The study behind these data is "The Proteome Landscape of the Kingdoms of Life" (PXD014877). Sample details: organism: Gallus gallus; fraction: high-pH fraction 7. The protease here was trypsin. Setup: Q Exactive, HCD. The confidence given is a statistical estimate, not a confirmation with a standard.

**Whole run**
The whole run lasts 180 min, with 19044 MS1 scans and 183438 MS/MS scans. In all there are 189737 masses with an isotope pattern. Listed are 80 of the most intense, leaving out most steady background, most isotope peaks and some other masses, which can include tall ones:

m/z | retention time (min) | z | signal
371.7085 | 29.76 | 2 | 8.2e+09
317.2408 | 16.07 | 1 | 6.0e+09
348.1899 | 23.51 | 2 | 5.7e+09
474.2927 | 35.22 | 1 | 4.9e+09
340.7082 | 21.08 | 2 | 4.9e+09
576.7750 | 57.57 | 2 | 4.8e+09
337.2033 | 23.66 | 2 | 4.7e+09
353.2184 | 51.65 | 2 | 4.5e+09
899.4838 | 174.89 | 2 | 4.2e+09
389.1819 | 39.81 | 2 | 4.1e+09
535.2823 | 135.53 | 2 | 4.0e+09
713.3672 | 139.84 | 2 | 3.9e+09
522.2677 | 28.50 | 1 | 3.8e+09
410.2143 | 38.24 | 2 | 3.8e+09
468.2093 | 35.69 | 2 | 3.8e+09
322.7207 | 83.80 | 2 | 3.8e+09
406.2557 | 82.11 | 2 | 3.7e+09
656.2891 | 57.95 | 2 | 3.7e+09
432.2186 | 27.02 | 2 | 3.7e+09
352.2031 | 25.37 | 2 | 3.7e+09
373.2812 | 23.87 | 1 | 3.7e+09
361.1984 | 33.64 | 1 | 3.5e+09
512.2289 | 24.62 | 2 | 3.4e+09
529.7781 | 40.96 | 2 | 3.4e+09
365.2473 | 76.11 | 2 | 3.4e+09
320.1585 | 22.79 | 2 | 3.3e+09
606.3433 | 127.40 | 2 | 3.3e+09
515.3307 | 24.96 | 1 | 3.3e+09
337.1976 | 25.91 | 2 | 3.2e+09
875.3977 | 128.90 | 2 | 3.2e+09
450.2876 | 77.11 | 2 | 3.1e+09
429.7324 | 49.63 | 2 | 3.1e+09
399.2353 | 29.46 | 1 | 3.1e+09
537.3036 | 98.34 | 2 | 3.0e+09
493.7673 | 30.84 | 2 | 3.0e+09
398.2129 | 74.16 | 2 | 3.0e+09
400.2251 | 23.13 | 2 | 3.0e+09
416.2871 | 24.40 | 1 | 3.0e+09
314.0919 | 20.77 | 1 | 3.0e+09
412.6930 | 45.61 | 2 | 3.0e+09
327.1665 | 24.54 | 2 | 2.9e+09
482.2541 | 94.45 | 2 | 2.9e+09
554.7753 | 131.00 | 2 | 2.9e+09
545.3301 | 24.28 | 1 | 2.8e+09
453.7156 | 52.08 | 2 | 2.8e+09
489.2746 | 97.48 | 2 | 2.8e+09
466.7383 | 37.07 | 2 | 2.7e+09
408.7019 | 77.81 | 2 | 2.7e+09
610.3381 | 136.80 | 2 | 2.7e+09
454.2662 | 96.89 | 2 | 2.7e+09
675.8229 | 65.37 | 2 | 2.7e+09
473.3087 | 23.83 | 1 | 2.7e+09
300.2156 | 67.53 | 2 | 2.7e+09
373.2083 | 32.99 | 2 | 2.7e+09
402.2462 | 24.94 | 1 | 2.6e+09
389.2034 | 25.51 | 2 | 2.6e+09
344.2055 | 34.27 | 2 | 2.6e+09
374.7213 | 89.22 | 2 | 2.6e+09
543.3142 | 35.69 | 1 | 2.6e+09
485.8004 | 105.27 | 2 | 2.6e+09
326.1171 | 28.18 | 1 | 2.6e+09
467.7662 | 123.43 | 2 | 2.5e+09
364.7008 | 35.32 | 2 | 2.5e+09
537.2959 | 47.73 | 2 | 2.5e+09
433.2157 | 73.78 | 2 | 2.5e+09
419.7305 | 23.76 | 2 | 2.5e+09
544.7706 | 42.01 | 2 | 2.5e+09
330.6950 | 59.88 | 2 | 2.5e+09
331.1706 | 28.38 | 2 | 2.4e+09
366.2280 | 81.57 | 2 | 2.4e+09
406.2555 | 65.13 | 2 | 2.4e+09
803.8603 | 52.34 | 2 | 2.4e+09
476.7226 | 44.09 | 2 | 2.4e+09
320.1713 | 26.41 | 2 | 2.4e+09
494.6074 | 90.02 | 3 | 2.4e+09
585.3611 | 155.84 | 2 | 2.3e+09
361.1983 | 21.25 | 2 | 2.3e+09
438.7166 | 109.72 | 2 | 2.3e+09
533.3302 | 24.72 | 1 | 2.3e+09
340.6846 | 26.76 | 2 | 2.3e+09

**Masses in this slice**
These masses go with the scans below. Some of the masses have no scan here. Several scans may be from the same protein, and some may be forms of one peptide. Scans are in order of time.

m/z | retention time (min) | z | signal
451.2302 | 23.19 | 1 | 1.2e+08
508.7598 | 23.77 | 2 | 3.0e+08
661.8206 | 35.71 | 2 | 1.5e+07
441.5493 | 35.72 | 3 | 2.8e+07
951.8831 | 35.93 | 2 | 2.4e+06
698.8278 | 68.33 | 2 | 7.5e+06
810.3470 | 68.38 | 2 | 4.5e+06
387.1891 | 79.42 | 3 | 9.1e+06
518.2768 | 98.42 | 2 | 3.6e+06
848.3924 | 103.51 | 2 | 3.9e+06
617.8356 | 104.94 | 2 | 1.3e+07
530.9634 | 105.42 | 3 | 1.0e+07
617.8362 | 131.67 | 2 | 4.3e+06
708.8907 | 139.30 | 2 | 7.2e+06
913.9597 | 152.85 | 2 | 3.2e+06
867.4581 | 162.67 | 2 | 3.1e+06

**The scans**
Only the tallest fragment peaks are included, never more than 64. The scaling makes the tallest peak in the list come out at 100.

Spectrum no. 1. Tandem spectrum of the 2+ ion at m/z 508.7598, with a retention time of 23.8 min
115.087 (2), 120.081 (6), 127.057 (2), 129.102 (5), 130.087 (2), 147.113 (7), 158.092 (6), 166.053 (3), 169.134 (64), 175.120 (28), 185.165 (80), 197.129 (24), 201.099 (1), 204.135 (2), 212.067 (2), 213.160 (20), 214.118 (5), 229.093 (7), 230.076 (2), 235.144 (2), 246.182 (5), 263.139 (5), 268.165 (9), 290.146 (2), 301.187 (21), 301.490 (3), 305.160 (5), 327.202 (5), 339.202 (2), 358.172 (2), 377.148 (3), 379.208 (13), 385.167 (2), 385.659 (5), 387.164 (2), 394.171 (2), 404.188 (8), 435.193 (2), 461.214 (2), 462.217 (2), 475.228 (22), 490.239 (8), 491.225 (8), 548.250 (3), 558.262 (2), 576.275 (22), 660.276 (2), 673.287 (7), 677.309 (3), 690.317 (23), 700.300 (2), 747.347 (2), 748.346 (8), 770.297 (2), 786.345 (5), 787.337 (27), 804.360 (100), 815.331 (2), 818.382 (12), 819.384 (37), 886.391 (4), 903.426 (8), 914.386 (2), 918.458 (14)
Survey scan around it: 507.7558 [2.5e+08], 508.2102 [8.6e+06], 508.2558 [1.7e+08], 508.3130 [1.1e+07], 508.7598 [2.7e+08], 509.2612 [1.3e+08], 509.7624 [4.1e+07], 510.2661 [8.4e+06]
Fragment ions:
* 175.12 = y1 +R
* 290.15 = y2 +D
* 690.32 = y5 +DER
* 804.36 = y6 +N
* 903.43 = y7 +V
* 213.16 = b2 +IV
* 327.20 = b3 +N
* 158.09 = y1-NH3
* 558.26 = y4-NH3
* 673.29 = y5-NH3
* 786.35 = y6-H2O
* 787.34 = y6-NH3
* 394.17 = y6-NH3++
* 185.17 = a2
* 214.12 = int(VN)
* 230.08 = int(ND)
Shortlist:
#1 IVNDERDR: medium, 70%
#2 another sequence or form: very low, 30%
From: Uncharacterized protein (DDB_G0272480, Q75JP0, Dictyostelium discoideum), if the peptide is right

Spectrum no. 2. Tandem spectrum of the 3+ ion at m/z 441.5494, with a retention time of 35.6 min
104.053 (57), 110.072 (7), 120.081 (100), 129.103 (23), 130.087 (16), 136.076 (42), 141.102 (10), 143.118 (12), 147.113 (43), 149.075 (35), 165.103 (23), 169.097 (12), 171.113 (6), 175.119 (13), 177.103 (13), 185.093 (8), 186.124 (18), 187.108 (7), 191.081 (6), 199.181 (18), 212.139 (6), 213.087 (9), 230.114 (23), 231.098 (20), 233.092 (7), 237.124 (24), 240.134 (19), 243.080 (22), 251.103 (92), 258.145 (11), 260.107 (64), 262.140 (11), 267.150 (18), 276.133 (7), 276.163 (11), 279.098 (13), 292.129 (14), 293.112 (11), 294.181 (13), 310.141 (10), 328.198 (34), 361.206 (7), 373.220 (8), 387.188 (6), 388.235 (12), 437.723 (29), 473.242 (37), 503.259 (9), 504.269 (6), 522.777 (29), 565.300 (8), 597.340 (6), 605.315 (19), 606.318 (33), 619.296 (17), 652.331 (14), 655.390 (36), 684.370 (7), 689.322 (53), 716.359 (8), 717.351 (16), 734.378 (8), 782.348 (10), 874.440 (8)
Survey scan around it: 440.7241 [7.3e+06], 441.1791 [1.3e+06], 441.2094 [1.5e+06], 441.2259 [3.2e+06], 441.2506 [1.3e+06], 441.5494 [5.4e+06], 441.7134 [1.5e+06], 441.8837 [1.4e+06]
Fragment ions:
* 175.12 = y1 +R
* 388.24 = y3 +VN
* 503.26 = y4 +D
* 689.32 = y6 +GE
* 874.44 = y7 +K[Carbamidomethyl]
* 437.72 = y7++
* 473.24 = y8++ +A
* 522.78 = y9++ +V
* 279.10 = b2 +DY
* 251.10 = a2
* 136.08 = immonium Y
Shortlist:
#1 DYVAK[Carbamidomethyl]GEDVNR: medium, 75%
#2 another sequence or form: very low, 25%
From: Myotrophin (MTPN, Q91955), if the peptide is right

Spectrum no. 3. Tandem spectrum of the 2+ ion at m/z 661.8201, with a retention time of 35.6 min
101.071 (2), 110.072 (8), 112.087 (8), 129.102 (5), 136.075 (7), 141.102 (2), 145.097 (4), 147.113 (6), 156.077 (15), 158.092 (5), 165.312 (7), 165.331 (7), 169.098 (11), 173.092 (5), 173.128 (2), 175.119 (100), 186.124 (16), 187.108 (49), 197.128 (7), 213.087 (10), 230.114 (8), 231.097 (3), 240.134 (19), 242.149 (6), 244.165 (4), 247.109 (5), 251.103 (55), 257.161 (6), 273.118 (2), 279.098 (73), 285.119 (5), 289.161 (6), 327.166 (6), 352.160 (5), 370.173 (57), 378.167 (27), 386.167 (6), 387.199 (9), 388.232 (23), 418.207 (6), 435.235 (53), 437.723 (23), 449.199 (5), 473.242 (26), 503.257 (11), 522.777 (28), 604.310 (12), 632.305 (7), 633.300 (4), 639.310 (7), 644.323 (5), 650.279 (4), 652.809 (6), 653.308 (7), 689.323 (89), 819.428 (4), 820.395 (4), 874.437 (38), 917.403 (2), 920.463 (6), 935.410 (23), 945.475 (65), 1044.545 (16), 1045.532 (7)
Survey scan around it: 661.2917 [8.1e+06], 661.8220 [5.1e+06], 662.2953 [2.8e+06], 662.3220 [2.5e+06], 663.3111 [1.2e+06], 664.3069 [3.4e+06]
Fragment ions:
* 175.12 = y1 +R
* 289.16 = y2 +N
* 388.23 = y3 +V
* 503.26 = y4 +D
* 632.31 = y5 +E
* 689.32 = y6 +G
* 874.44 = y7 +K[Carbamidomethyl]
* 437.72 = y7++
* 945.48 = y8 +A
* 473.24 = y8++
* 1044.55 = y9 +V
* 522.78 = y9++
* 604.31 = y10++ +Y
* 279.10 = b2 +DY
* 378.17 = b3 +V
* 449.20 = b4 +A
* 935.41 = b8
* 158.09 = y1-NH3
* 917.40 = b8-H2O
* 251.10 = a2
* 652.81 = precursor-H2O++
* 653.31 = precursor-NH3++
* 257.16 = int(AK[Carbamidomethyl])
* 112.09 = immonium R-NH3
* 136.08 = immonium Y
Shortlist:
#1 DYVAK[Carbamidomethyl]GEDVNR: fairly high, 90%
From: Myotrophin (MTPN, Q91955)

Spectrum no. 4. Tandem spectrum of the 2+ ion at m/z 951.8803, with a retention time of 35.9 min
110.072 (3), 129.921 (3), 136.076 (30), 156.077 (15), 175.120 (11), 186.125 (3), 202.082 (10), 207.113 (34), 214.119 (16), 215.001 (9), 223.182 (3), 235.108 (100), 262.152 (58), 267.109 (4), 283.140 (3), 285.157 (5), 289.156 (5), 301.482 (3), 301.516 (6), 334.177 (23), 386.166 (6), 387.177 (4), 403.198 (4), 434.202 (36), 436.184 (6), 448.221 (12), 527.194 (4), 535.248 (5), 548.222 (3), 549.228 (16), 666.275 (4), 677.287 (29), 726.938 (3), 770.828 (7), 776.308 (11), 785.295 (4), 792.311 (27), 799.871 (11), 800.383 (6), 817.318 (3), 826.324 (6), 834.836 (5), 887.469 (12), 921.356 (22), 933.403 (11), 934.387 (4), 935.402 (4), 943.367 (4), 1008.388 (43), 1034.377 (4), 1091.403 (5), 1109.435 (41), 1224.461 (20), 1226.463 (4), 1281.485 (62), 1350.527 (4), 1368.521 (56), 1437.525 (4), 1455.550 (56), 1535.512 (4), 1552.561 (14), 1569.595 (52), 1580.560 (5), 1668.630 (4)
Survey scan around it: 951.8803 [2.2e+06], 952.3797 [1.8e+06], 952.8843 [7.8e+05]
Fragment ions:
* 175.12 = y1 +R
* 262.15 = y2 +S
* 434.20 = y4 +GD
* 549.23 = y5 +D
* 677.29 = y6 +Q
* 792.31 = y7 +D
* 921.36 = y8 +E
* 1008.39 = y9 +S
* 1109.44 = y10 +T
* 1224.46 = y11 +D
* 1281.49 = y12 +G
* 1368.52 = y13 +S
* 1455.55 = y14 +S
* 1569.60 = y15 +N
* 785.30 = y15++
* 834.84 = y16++ +V
* 235.11 = b2 +YA
* 334.18 = b3 +V
* 448.22 = b4 +N
* 535.25 = b5 +S
* 1437.53 = y14-H2O
* 1552.56 = y15-NH3
* 826.32 = y16-NH3++
* 207.11 = a2
* 943.37 = precursor-NH3++
* 186.13 = int(VN-CO)
* 202.08 = int(NS)
* 214.12 = int(VN)
* 285.16 = int(AVN)
* 136.08 = immonium Y
Shortlist:
#1 YAVNSSGDTSEDQDGDSR: high, 99%
From: GATOR complex protein NPRL3 (CGTHBA, Q8UWH0)

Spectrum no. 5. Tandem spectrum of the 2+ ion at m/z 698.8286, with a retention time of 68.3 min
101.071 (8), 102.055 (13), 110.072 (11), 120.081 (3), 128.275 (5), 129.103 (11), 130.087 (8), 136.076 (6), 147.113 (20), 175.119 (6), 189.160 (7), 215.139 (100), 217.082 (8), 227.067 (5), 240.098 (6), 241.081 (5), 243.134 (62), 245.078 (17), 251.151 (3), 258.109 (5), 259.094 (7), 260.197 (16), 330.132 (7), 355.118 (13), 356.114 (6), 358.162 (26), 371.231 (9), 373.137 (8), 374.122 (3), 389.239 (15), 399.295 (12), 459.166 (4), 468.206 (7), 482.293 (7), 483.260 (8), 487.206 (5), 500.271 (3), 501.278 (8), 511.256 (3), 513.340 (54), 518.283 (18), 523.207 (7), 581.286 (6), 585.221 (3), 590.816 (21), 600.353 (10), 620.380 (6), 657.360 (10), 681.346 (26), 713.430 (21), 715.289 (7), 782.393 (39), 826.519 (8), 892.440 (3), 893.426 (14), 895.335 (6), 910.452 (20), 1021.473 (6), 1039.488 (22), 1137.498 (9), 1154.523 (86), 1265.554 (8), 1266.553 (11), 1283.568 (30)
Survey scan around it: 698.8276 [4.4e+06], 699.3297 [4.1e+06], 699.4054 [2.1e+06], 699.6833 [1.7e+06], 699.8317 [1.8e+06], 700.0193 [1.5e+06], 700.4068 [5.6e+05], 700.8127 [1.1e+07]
Fragment ions:
* 147.11 = y1 +K
* 260.20 = y2 +L
* 389.24 = y3 +E
* 518.28 = y4 +E
* 681.35 = y5 +Y
* 782.39 = y6 +T
* 910.45 = y7 +Q
* 1039.49 = y8 +E
* 1154.52 = y9 +D
* 1283.57 = y10 +E
* 243.13 = b2 +IE
* 358.16 = b3 +D
* 487.21 = b4 +E
* 129.10 = y1-H2O
* 130.09 = y1-NH3
* 371.23 = y3-H2O
* 500.27 = y4-H2O
* 892.44 = y7-H2O
* 893.43 = y7-NH3
* 1137.50 = y9-NH3
* 1265.55 = y10-H2O
* 215.14 = a2
* 217.08 = int(ED-CO)
* 227.07 = int(ED-H2O)
* 240.10 = int(EQ-H2O)
* 241.08 = int(EE-H2O)
* 245.08 = int(ED)
* 258.11 = int(EQ)
* 259.09 = int(EE)
* 373.14 = int(DEQ)
* 374.12 = int(EDE)
* 523.21 = int(TYEE)
* 101.07 = immonium Q
* 102.06 = immonium E
* 136.08 = immonium Y
* 1266.55 = y10-H2O 13C
Shortlist:
#1 IEDEQTYEELK: high, 99%
From: Vacuolar protein sorting 13 homolog D (VPS13D, A0A8V0ZAE9)

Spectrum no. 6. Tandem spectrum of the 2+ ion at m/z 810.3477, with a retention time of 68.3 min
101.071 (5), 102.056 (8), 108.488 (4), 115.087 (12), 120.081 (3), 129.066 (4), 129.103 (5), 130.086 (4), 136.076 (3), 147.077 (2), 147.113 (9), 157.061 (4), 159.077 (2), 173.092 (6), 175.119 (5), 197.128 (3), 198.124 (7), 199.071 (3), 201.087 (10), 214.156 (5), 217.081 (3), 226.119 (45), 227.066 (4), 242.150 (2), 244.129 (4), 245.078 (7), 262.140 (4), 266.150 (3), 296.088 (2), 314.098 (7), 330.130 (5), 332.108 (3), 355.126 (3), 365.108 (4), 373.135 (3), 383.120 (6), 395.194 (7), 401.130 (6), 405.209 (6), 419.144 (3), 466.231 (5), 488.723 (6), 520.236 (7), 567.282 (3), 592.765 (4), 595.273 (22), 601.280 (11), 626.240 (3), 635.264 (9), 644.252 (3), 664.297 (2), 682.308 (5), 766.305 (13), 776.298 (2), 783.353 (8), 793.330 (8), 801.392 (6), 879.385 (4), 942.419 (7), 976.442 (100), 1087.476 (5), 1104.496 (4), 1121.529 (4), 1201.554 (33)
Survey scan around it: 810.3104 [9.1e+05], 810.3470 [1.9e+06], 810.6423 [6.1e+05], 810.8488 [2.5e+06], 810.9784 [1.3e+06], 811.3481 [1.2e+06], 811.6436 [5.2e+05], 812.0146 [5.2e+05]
Fragment ions:
* 175.12 = y1 +R
* 405.21 = y3 +TE
* 520.24 = y4 +D
* 635.26 = y5 +D
* 766.31 = y6 +M
* 879.39 = y7 +L
* 976.44 = y8 +P
* 488.72 = y8++
* 1104.50 = y9 +Q
* 1201.55 = y10 +P
* 601.28 = y10++
* 245.08 = b2 +ED
* 332.11 = b3 +S
* 419.14 = b4 +S
* 644.25 = b6 +PQ
* 1087.48 = y9-NH3
* 592.77 = y10-NH3++
* 227.07 = b2-H2O
* 314.10 = b3-H2O
* 401.13 = b4-H2O
* 626.24 = b6-H2O
* 102.06 = a1
* 217.08 = a2
* 198.12 = int(PQ-CO)
* 226.12 = int(PQ)
* 101.07 = immonium Q
Shortlist:
#1 EDSSPQPLMDDTER: high, 99%
From: Vacuolar protein sorting 13 homolog D (VPS13D, A0A8V0ZAE9)

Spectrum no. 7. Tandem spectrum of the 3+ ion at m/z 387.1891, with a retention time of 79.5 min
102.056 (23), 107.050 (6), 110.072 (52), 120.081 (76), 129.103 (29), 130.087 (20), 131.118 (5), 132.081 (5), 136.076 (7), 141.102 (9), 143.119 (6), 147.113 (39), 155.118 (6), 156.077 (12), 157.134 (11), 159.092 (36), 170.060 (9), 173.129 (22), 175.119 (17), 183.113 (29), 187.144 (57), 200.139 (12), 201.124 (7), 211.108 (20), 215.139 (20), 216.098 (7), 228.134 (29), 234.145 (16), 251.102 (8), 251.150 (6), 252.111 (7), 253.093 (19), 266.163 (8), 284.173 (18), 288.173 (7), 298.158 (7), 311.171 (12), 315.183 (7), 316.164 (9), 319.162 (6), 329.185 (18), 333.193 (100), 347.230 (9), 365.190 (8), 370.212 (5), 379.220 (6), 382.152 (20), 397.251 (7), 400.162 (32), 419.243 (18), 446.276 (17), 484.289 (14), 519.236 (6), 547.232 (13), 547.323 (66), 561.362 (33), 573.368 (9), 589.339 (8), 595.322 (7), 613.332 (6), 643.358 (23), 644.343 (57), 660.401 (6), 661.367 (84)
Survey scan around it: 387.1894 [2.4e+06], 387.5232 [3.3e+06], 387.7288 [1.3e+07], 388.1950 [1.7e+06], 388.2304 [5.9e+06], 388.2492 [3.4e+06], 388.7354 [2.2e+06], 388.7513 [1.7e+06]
Fragment ions:
* 147.11 = y1 +K
* 284.17 = y2 +H
* 484.29 = y4 +SL
* 613.33 = y5 +E
* 253.09 = b2 +HD
* 400.16 = b3 +F
* 547.23 = b4 +F
* 129.10 = y1-H2O
* 130.09 = y1-NH3
* 266.16 = y2-H2O
* 595.32 = y5-H2O
* 519.24 = a4
* 102.06 = immonium E
* 110.07 = immonium H
* 120.08 = immonium F
Shortlist:
#1 HDFFESLHK: high, 99%
From: Vacuolar protein sorting 13 homolog D (VPS13D, A0A8V0ZAE9)

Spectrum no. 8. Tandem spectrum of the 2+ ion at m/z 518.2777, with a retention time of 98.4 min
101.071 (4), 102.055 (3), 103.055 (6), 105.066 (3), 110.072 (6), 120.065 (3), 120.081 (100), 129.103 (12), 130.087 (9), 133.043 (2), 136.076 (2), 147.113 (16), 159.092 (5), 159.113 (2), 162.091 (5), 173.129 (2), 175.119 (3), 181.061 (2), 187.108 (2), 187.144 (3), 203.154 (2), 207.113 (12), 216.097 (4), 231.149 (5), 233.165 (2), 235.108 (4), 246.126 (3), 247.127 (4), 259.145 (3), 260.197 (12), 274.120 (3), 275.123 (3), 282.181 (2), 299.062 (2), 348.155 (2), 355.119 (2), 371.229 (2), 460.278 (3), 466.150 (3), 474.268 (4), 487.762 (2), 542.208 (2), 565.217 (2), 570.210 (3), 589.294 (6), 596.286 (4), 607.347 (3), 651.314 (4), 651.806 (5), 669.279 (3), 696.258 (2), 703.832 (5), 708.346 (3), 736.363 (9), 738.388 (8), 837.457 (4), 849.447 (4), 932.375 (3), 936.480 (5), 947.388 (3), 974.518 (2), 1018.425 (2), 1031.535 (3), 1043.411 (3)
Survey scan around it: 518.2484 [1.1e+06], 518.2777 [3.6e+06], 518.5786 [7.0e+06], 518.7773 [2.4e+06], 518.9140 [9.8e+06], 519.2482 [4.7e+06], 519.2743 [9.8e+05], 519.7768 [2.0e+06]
Fragment ions:
* 175.12 = y1 +R
* 474.27 = y4 +TTP
* 589.29 = y5 +D
* 736.36 = y6 +F
* 849.45 = y7 +L
* 936.48 = y8 +S
* 187.11 = b2 +VS
* 282.18 = b3-H2O
* 159.11 = a2
* 120.08 = immonium F
Shortlist:
#1 VSLFDTTPR: fairly high, 90%
From: Vacuolar protein sorting 13 homolog D (VPS13D, A0A8V0ZAE9)

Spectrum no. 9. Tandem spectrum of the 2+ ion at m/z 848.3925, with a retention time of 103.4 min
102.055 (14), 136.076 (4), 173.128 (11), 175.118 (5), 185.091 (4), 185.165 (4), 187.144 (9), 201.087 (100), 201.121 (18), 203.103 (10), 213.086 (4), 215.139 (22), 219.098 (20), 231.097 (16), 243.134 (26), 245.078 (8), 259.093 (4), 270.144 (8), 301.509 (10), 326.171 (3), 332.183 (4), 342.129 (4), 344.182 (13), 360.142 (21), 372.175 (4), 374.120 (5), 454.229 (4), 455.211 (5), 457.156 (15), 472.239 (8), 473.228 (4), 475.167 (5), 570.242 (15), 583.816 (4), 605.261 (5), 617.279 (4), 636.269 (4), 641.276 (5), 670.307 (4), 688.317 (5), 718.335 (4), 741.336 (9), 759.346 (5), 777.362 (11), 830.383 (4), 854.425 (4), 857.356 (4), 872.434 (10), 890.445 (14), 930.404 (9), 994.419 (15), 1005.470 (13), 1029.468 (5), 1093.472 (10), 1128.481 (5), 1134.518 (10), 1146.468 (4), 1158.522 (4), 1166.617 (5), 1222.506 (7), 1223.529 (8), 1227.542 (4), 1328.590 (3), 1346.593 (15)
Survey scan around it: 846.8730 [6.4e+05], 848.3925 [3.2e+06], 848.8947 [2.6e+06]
Fragment ions:
* 219.10 = y2 +EA
* 332.18 = y3 +L
* 201.12 = b2 +VT
* 777.36 = b8
* 890.45 = b9 +L
* 1005.47 = b10 +D
* 1134.52 = b11 +E
* 201.09 = y2-H2O
* 270.14 = b3-H2O
* 472.24 = b5-H2O
* 688.32 = b7-H2O
* 759.35 = b8-H2O
* 872.43 = b9-H2O
* 1346.59 = b13-H2O
* 173.13 = a2
* 185.09 = int(TT-H2O)
* 187.14 = int(TL-CO)
* 203.10 = int(TT)
* 213.09 = int(ET-H2O)
* 215.14 = int(TL)
* 231.10 = int(ET)
* 243.13 = int(LE)
* 245.08 = int(DE)
* 259.09 = int(EE)
* 326.17 = int(ETL-H2O)
* 342.13 = int(EET-H2O)
* 344.18 = int(ETL)
* 360.14 = int(EET)
* 374.12 = int(DEE)
* 475.17 = int(DEET)
* 102.06 = immonium E
Shortlist:
#1 VTSTTSEALDEETLEA: fairly high, 90%
From: Programmed cell death 2 (PDCD2, A0A8V0XPX5)

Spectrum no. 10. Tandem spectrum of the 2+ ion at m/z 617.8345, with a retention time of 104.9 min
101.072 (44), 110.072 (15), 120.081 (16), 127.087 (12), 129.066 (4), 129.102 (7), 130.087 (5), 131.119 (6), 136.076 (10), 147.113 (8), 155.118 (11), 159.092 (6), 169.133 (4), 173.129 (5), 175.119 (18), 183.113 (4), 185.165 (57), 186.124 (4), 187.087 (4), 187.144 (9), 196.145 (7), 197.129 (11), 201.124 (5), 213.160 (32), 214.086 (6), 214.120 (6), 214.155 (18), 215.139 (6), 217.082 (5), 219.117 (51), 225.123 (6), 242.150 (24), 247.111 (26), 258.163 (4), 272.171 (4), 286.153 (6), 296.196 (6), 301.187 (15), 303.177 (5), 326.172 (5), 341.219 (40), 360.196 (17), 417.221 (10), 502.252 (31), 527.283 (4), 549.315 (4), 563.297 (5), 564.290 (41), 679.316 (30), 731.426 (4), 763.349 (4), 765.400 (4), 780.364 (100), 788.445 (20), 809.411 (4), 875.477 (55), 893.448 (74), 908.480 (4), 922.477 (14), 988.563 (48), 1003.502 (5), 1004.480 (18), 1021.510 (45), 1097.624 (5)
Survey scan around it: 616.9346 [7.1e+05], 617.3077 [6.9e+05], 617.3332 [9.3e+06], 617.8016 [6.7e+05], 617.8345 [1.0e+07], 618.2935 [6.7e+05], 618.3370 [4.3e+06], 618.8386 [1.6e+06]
Fragment ions:
* 175.12 = y1 +R
* 303.18 = y2 +Q
* 417.22 = y3 +N
* 564.29 = y4 +F
* 679.32 = y5 +D
* 780.36 = y6 +T
* 893.45 = y7 +I
* 1021.51 = y8 +Q
* 213.16 = b2 +VL
* 341.22 = b3 +Q
* 286.15 = y2-NH3
* 1003.50 = y8-H2O
* 1004.48 = y8-NH3
* 502.25 = y8-H2O++
* 185.17 = a2
* 187.14 = int(IT-CO)
* 197.13 = int(IT-H2O)
* 214.16 = int(LQ-CO)
* 215.14 = int(IT)
* 217.08 = int(TD)
* 242.15 = int(LQ)
* 101.07 = immonium Q
* 120.08 = immonium F
Shortlist:
#1 VLQITDFNQR selected as M+1: high, 99%
From: Vacuolar protein sorting 13 homolog D (VPS13D, A0A8V0ZAE9)

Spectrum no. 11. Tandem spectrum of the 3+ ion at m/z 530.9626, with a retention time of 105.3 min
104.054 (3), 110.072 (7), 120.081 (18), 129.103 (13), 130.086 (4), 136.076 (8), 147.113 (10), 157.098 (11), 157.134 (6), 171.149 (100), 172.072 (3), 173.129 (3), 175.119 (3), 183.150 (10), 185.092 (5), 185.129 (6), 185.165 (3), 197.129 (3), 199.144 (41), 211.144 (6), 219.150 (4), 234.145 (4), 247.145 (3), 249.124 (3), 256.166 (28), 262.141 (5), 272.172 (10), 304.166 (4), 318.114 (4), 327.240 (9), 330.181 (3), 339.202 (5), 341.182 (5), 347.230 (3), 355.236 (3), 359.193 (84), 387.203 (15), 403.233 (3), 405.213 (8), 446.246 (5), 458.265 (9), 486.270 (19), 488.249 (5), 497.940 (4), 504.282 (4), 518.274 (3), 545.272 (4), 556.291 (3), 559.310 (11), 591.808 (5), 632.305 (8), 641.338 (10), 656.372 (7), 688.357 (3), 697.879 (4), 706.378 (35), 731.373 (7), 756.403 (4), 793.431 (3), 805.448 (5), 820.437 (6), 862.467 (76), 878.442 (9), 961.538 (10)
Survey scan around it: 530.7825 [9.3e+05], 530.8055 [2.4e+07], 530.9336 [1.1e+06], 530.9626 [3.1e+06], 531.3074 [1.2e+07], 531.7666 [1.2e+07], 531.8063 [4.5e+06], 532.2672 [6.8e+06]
Fragment ions:
* 175.12 = y1 +R
* 272.17 = y2 +P
* 656.37 = y6
* 793.43 = y7 +H
* 518.27 = y9++ +NQ
* 591.81 = y10++ +F
* 641.34 = y11++ +V
* 697.88 = y12++ +I
* 497.94 = y13+++ +P
* 197.13 = b2 +VP
* 110.07 = immonium H
* 120.08 = immonium F
Shortlist:
#1 VPIVFNQHGVVEPR: fairly high, 90%
From: Vacuolar protein sorting 13 homolog D (VPS13D, A0A8V0ZAE9)
Probable co-eluting peptide: VVGVFTVPDK [z=2] - y1 147.11, b2 199.14, b3 256.17, y2 262.14, b4 355.24, y3 359.19, y5 559.31, y6 706.38, y7 805.45, y8 862.47, y9 961.54

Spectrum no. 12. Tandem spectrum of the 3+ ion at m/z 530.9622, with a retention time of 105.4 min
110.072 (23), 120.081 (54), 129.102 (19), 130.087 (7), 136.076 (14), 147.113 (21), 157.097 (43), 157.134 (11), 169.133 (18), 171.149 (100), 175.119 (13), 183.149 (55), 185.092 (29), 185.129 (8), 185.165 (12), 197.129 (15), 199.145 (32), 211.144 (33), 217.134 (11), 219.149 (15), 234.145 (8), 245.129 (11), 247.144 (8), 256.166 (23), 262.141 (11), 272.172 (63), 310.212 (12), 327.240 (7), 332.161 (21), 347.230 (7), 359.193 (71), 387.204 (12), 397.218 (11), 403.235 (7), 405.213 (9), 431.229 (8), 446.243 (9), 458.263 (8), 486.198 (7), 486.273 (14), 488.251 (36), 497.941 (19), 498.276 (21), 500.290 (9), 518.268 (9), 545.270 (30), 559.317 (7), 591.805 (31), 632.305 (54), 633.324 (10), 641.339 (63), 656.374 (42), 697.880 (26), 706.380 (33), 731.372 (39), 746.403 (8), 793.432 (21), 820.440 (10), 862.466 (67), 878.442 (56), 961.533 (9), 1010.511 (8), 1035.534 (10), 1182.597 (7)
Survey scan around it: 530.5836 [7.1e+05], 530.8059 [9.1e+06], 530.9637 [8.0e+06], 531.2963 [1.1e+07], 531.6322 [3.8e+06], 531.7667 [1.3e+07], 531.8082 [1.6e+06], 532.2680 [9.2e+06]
The same precursor as scan 11 and at about the same time. The peaks in common include that scan's y2, y6, y7, y9++, y10++, y11++, y12++ and y13+++.
Fragment ions:
* 175.12 = y1 +R
* 272.17 = y2 +P
* 656.37 = y6
* 793.43 = y7 +H
* 397.22 = y7++
* 1035.53 = y9 +NQ
* 518.27 = y9++
* 1182.60 = y10 +F
* 591.81 = y10++
* 641.34 = y11++ +V
* 697.88 = y12++ +I
* 746.40 = y13++ +P
* 497.94 = y13+++
* 197.13 = b2 +VP
* 310.21 = b3 +I
* 488.25 = b9-NH3++
* 169.13 = a2
* 110.07 = immonium H
* 120.08 = immonium F
* 498.28 = y13+++ 13C
Shortlist:
#1 VPIVFNQHGVVEPR: high, 99%
From: Vacuolar protein sorting 13 homolog D (VPS13D, A0A8V0ZAE9)
Probable co-eluting peptide: VVGVFTVPDK [z=2] - y1 147.11, b2 199.15, b3 256.17, y2 262.14, y3 359.19, y4 458.26, y6 706.38, y8 862.47, y9 961.53

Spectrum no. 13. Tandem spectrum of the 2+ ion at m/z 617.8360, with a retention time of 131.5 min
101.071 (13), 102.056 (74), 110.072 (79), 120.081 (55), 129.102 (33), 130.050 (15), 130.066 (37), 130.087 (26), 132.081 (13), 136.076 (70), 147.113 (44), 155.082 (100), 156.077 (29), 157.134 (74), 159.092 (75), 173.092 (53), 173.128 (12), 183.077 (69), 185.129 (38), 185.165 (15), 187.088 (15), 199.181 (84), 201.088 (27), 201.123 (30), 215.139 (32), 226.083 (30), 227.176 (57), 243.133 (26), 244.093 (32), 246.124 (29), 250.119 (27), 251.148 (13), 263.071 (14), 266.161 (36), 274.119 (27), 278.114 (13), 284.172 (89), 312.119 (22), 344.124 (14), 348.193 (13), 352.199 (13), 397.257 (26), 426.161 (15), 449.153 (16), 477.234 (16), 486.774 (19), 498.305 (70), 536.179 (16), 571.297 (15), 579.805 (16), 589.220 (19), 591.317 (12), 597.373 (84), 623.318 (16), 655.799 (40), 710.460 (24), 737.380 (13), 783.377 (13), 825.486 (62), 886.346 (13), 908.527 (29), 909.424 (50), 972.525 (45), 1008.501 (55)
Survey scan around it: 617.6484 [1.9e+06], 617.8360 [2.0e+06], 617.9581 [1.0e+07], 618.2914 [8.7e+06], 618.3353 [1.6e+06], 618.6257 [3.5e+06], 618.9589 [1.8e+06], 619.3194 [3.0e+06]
Fragment ions:
* 147.11 = y1 +K
* 348.19 = y3 +NS
* 477.23 = y4 +E
* 737.38 = y6 +FI
* 909.42 = y8 +GD
* 1008.50 = y9 +V
* 227.18 = b2 +LL
* 129.10 = y1-H2O
* 130.09 = y1-NH3
* 199.18 = a2
* 102.06 = immonium E
* 120.08 = immonium F
Shortlist:
#1 LLVGDFIENSK: high, 99%
From: Vacuolar protein sorting 13 homolog D (VPS13D, A0A8V0ZAE9)

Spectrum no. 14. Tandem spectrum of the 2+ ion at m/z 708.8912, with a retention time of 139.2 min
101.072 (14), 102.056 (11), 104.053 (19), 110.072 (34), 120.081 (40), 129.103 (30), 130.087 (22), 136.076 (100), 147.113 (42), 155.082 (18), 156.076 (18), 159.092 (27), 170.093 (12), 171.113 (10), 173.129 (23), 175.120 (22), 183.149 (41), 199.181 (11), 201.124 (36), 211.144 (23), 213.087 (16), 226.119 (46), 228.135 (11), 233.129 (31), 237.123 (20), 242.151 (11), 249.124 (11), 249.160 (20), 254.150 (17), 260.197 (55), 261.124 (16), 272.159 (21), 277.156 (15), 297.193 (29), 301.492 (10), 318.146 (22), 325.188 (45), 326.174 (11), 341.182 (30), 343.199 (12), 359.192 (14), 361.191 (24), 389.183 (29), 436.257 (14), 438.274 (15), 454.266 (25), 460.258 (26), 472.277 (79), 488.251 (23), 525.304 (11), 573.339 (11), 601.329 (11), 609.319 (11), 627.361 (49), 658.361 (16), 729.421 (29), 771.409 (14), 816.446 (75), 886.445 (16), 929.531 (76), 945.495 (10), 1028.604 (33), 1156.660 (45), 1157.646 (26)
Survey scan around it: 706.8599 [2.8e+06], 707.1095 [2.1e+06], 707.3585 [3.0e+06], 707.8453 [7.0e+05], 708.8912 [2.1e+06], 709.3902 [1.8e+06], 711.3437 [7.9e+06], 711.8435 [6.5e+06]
Fragment ions:
* 147.11 = y1 +K
* 260.20 = y2 +L
* 472.28 = y4 +PD
* 729.42 = y7 +GSL
* 816.45 = y8 +S
* 929.53 = y9 +L
* 1028.60 = y10 +V
* 1156.66 = y12 +GA
* 627.36 = y13++ +P
* 261.12 = b2 +YP
* 318.15 = b3 +G
* 389.18 = b4 +A
* 488.25 = b5 +V
* 601.33 = b6 +L
* 129.10 = y1-H2O
* 130.09 = y1-NH3
* 454.27 = y4-H2O
* 233.13 = a2
* 361.19 = a4
* 460.26 = a5
* 573.34 = a6
* 155.08 = int(PG)
* 171.11 = int(AV)
* 173.13 = int(LS-CO)
* 183.15 = int(LP-CO)
* 201.12 = int(LS)
* 211.14 = int(LP)
* 213.09 = int(PD)
* 226.12 = int(PGA)
* 228.14 = int(GAV)
* 325.19 = int(PGAV)
* 326.17 = int(LPD)
* 438.27 = int(PGAVL)
* 525.30 = int(PGAVLS)
* 136.08 = immonium Y
Shortlist:
#1 YPGAVLSGSLPDLK: high, 99%
From: Vacuolar protein sorting 13 homolog D (VPS13D, A0A8V0ZAE9)

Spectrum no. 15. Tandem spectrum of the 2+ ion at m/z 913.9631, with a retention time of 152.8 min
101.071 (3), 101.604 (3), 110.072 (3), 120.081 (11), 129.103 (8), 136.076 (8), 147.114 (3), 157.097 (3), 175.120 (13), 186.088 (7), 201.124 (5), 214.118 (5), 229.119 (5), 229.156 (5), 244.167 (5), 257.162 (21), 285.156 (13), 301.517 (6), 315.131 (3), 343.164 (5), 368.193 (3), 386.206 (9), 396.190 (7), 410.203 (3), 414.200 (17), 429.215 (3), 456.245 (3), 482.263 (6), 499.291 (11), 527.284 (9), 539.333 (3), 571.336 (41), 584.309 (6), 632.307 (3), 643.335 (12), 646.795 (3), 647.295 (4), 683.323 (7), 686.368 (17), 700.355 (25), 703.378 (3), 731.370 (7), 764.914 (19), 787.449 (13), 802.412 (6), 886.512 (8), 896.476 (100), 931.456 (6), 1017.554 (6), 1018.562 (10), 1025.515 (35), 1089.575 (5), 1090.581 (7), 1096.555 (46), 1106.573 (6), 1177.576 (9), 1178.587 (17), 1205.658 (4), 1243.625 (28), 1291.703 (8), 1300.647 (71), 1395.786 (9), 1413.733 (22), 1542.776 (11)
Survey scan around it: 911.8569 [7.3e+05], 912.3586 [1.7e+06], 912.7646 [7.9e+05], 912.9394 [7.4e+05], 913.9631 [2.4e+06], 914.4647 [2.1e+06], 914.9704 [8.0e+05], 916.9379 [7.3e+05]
Fragment ions:
* 175.12 = y1 +R
* 643.34 = y6
* 700.36 = y7 +G
* 896.48 = y9 +PV
* 1025.52 = y10 +E
* 1096.56 = y11 +A
* 1243.63 = y12 +F
* 1300.65 = y13 +G
* 1413.73 = y14 +L
* 1542.78 = y15 +E
* 186.09 = b3 +AGG
* 285.16 = b4 +V
* 414.20 = b5 +E
* 527.28 = b6 +L
* 584.31 = b7 +G
* 731.37 = b8 +F
* 802.41 = b9 +A
* 931.46 = b10 +E
* 683.32 = y7-NH3
* 396.19 = b5-H2O
* 101.07 = a2
* 257.16 = a4
* 386.21 = a5
* 499.29 = a6
* 703.38 = a8
* 129.10 = int(GV-CO)
* 157.10 = int(GV)
* 201.12 = int(VE-CO)
* 214.12 = int(GGV)
* 229.12 = int(VE)
* 343.16 = int(GGVE)
* 120.08 = immonium F
Shortlist:
#1 AGGVELGFAEPVGPGGAWR: high, 99%
From: Programmed cell death 2 (PDCD2, A0A8V0XPX5)

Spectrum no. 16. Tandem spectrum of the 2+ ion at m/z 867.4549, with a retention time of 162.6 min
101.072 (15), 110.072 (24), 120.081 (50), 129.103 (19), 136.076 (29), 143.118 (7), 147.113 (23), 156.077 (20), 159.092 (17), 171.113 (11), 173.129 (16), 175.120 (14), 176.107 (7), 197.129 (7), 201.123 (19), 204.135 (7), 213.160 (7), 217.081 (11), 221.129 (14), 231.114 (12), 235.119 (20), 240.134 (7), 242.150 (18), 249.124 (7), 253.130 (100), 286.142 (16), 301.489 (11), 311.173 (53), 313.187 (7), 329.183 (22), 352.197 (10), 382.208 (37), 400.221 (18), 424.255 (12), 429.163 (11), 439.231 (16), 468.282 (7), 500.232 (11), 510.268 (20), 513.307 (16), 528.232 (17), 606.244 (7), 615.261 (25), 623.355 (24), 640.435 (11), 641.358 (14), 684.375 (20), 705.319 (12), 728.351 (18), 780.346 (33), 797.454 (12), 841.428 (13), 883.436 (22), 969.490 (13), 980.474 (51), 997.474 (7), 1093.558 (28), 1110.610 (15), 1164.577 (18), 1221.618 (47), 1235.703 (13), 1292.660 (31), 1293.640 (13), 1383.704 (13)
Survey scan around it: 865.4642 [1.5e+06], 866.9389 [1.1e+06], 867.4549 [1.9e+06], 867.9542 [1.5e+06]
Fragment ions:
* 147.11 = y1 +K
* 684.38 = y5
* 797.45 = y6 +I
* 1110.61 = y9 +EAL
* 1383.70 = y12 +SGE
* 249.12 = b2 +FT
* 129.10 = y1-H2O
* 231.11 = b2-H2O
* 221.13 = a2
* 101.07 = immonium Q
* 120.08 = immonium F
* 136.08 = immonium Y
Shortlist:
#1 FTTSGEEALIFQVYK selected as M+1: medium, 75%
#2 another sequence or form: very low, 25%
From: Vacuolar protein sorting 13 homolog D (VPS13D, A0A8V0ZAE9), if the peptide is right

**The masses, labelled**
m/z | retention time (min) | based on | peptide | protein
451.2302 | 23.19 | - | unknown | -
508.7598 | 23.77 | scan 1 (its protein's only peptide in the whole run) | IVNDERDR (uncertain) | Uncharacterized protein (Q75JP0), if the peptide is right (rests on one peptide)
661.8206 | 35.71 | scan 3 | DYVAK[Carbamidomethyl]GEDVNR | MTPN
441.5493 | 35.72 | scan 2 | DYVAK[Carbamidomethyl]GEDVNR (uncertain) | MTPN, if the peptide is right
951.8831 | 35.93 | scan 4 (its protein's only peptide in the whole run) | YAVNSSGDTSEDQDGDSR | CGTHBA (rests on one peptide)
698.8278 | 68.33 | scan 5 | IEDEQTYEELK | VPS13D
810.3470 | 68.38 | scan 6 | EDSSPQPLMDDTER | VPS13D
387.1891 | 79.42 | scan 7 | HDFFESLHK | VPS13D
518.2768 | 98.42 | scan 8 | VSLFDTTPR | VPS13D
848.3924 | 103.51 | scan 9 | VTSTTSEALDEETLEA | PDCD2
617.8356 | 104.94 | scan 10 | VLQITDFNQR selected as M+1 | VPS13D
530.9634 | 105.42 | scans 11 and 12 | VPIVFNQHGVVEPR | VPS13D
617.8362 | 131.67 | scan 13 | LLVGDFIENSK | VPS13D
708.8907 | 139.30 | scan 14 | YPGAVLSGSLPDLK | VPS13D
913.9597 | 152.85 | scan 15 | AGGVELGFAEPVGPGGAWR | PDCD2
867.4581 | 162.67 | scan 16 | FTTSGEEALIFQVYK selected as M+1 (uncertain) | VPS13D, if the peptide is right

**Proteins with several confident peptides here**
- Scans 5, 6, 7, 8, 10, 11, 12, 13 and 14: 8 peptides of Vacuolar protein sorting 13 homolog D (VPS13D, A0A8V0ZAE9). These scans cover residues 376-386, 692-702, 866-879, 1134-1147, 1340-1348, 1472-1480, 3526-3539 and 3788-3797 of its 4389 residues. Scan 16 may belong here too.
- Scans 9 and 15: 2 peptides of Programmed cell death 2 (PDCD2, A0A8V0XPX5). These scans cover residues 2-20 and 240-255 of its 378 residues.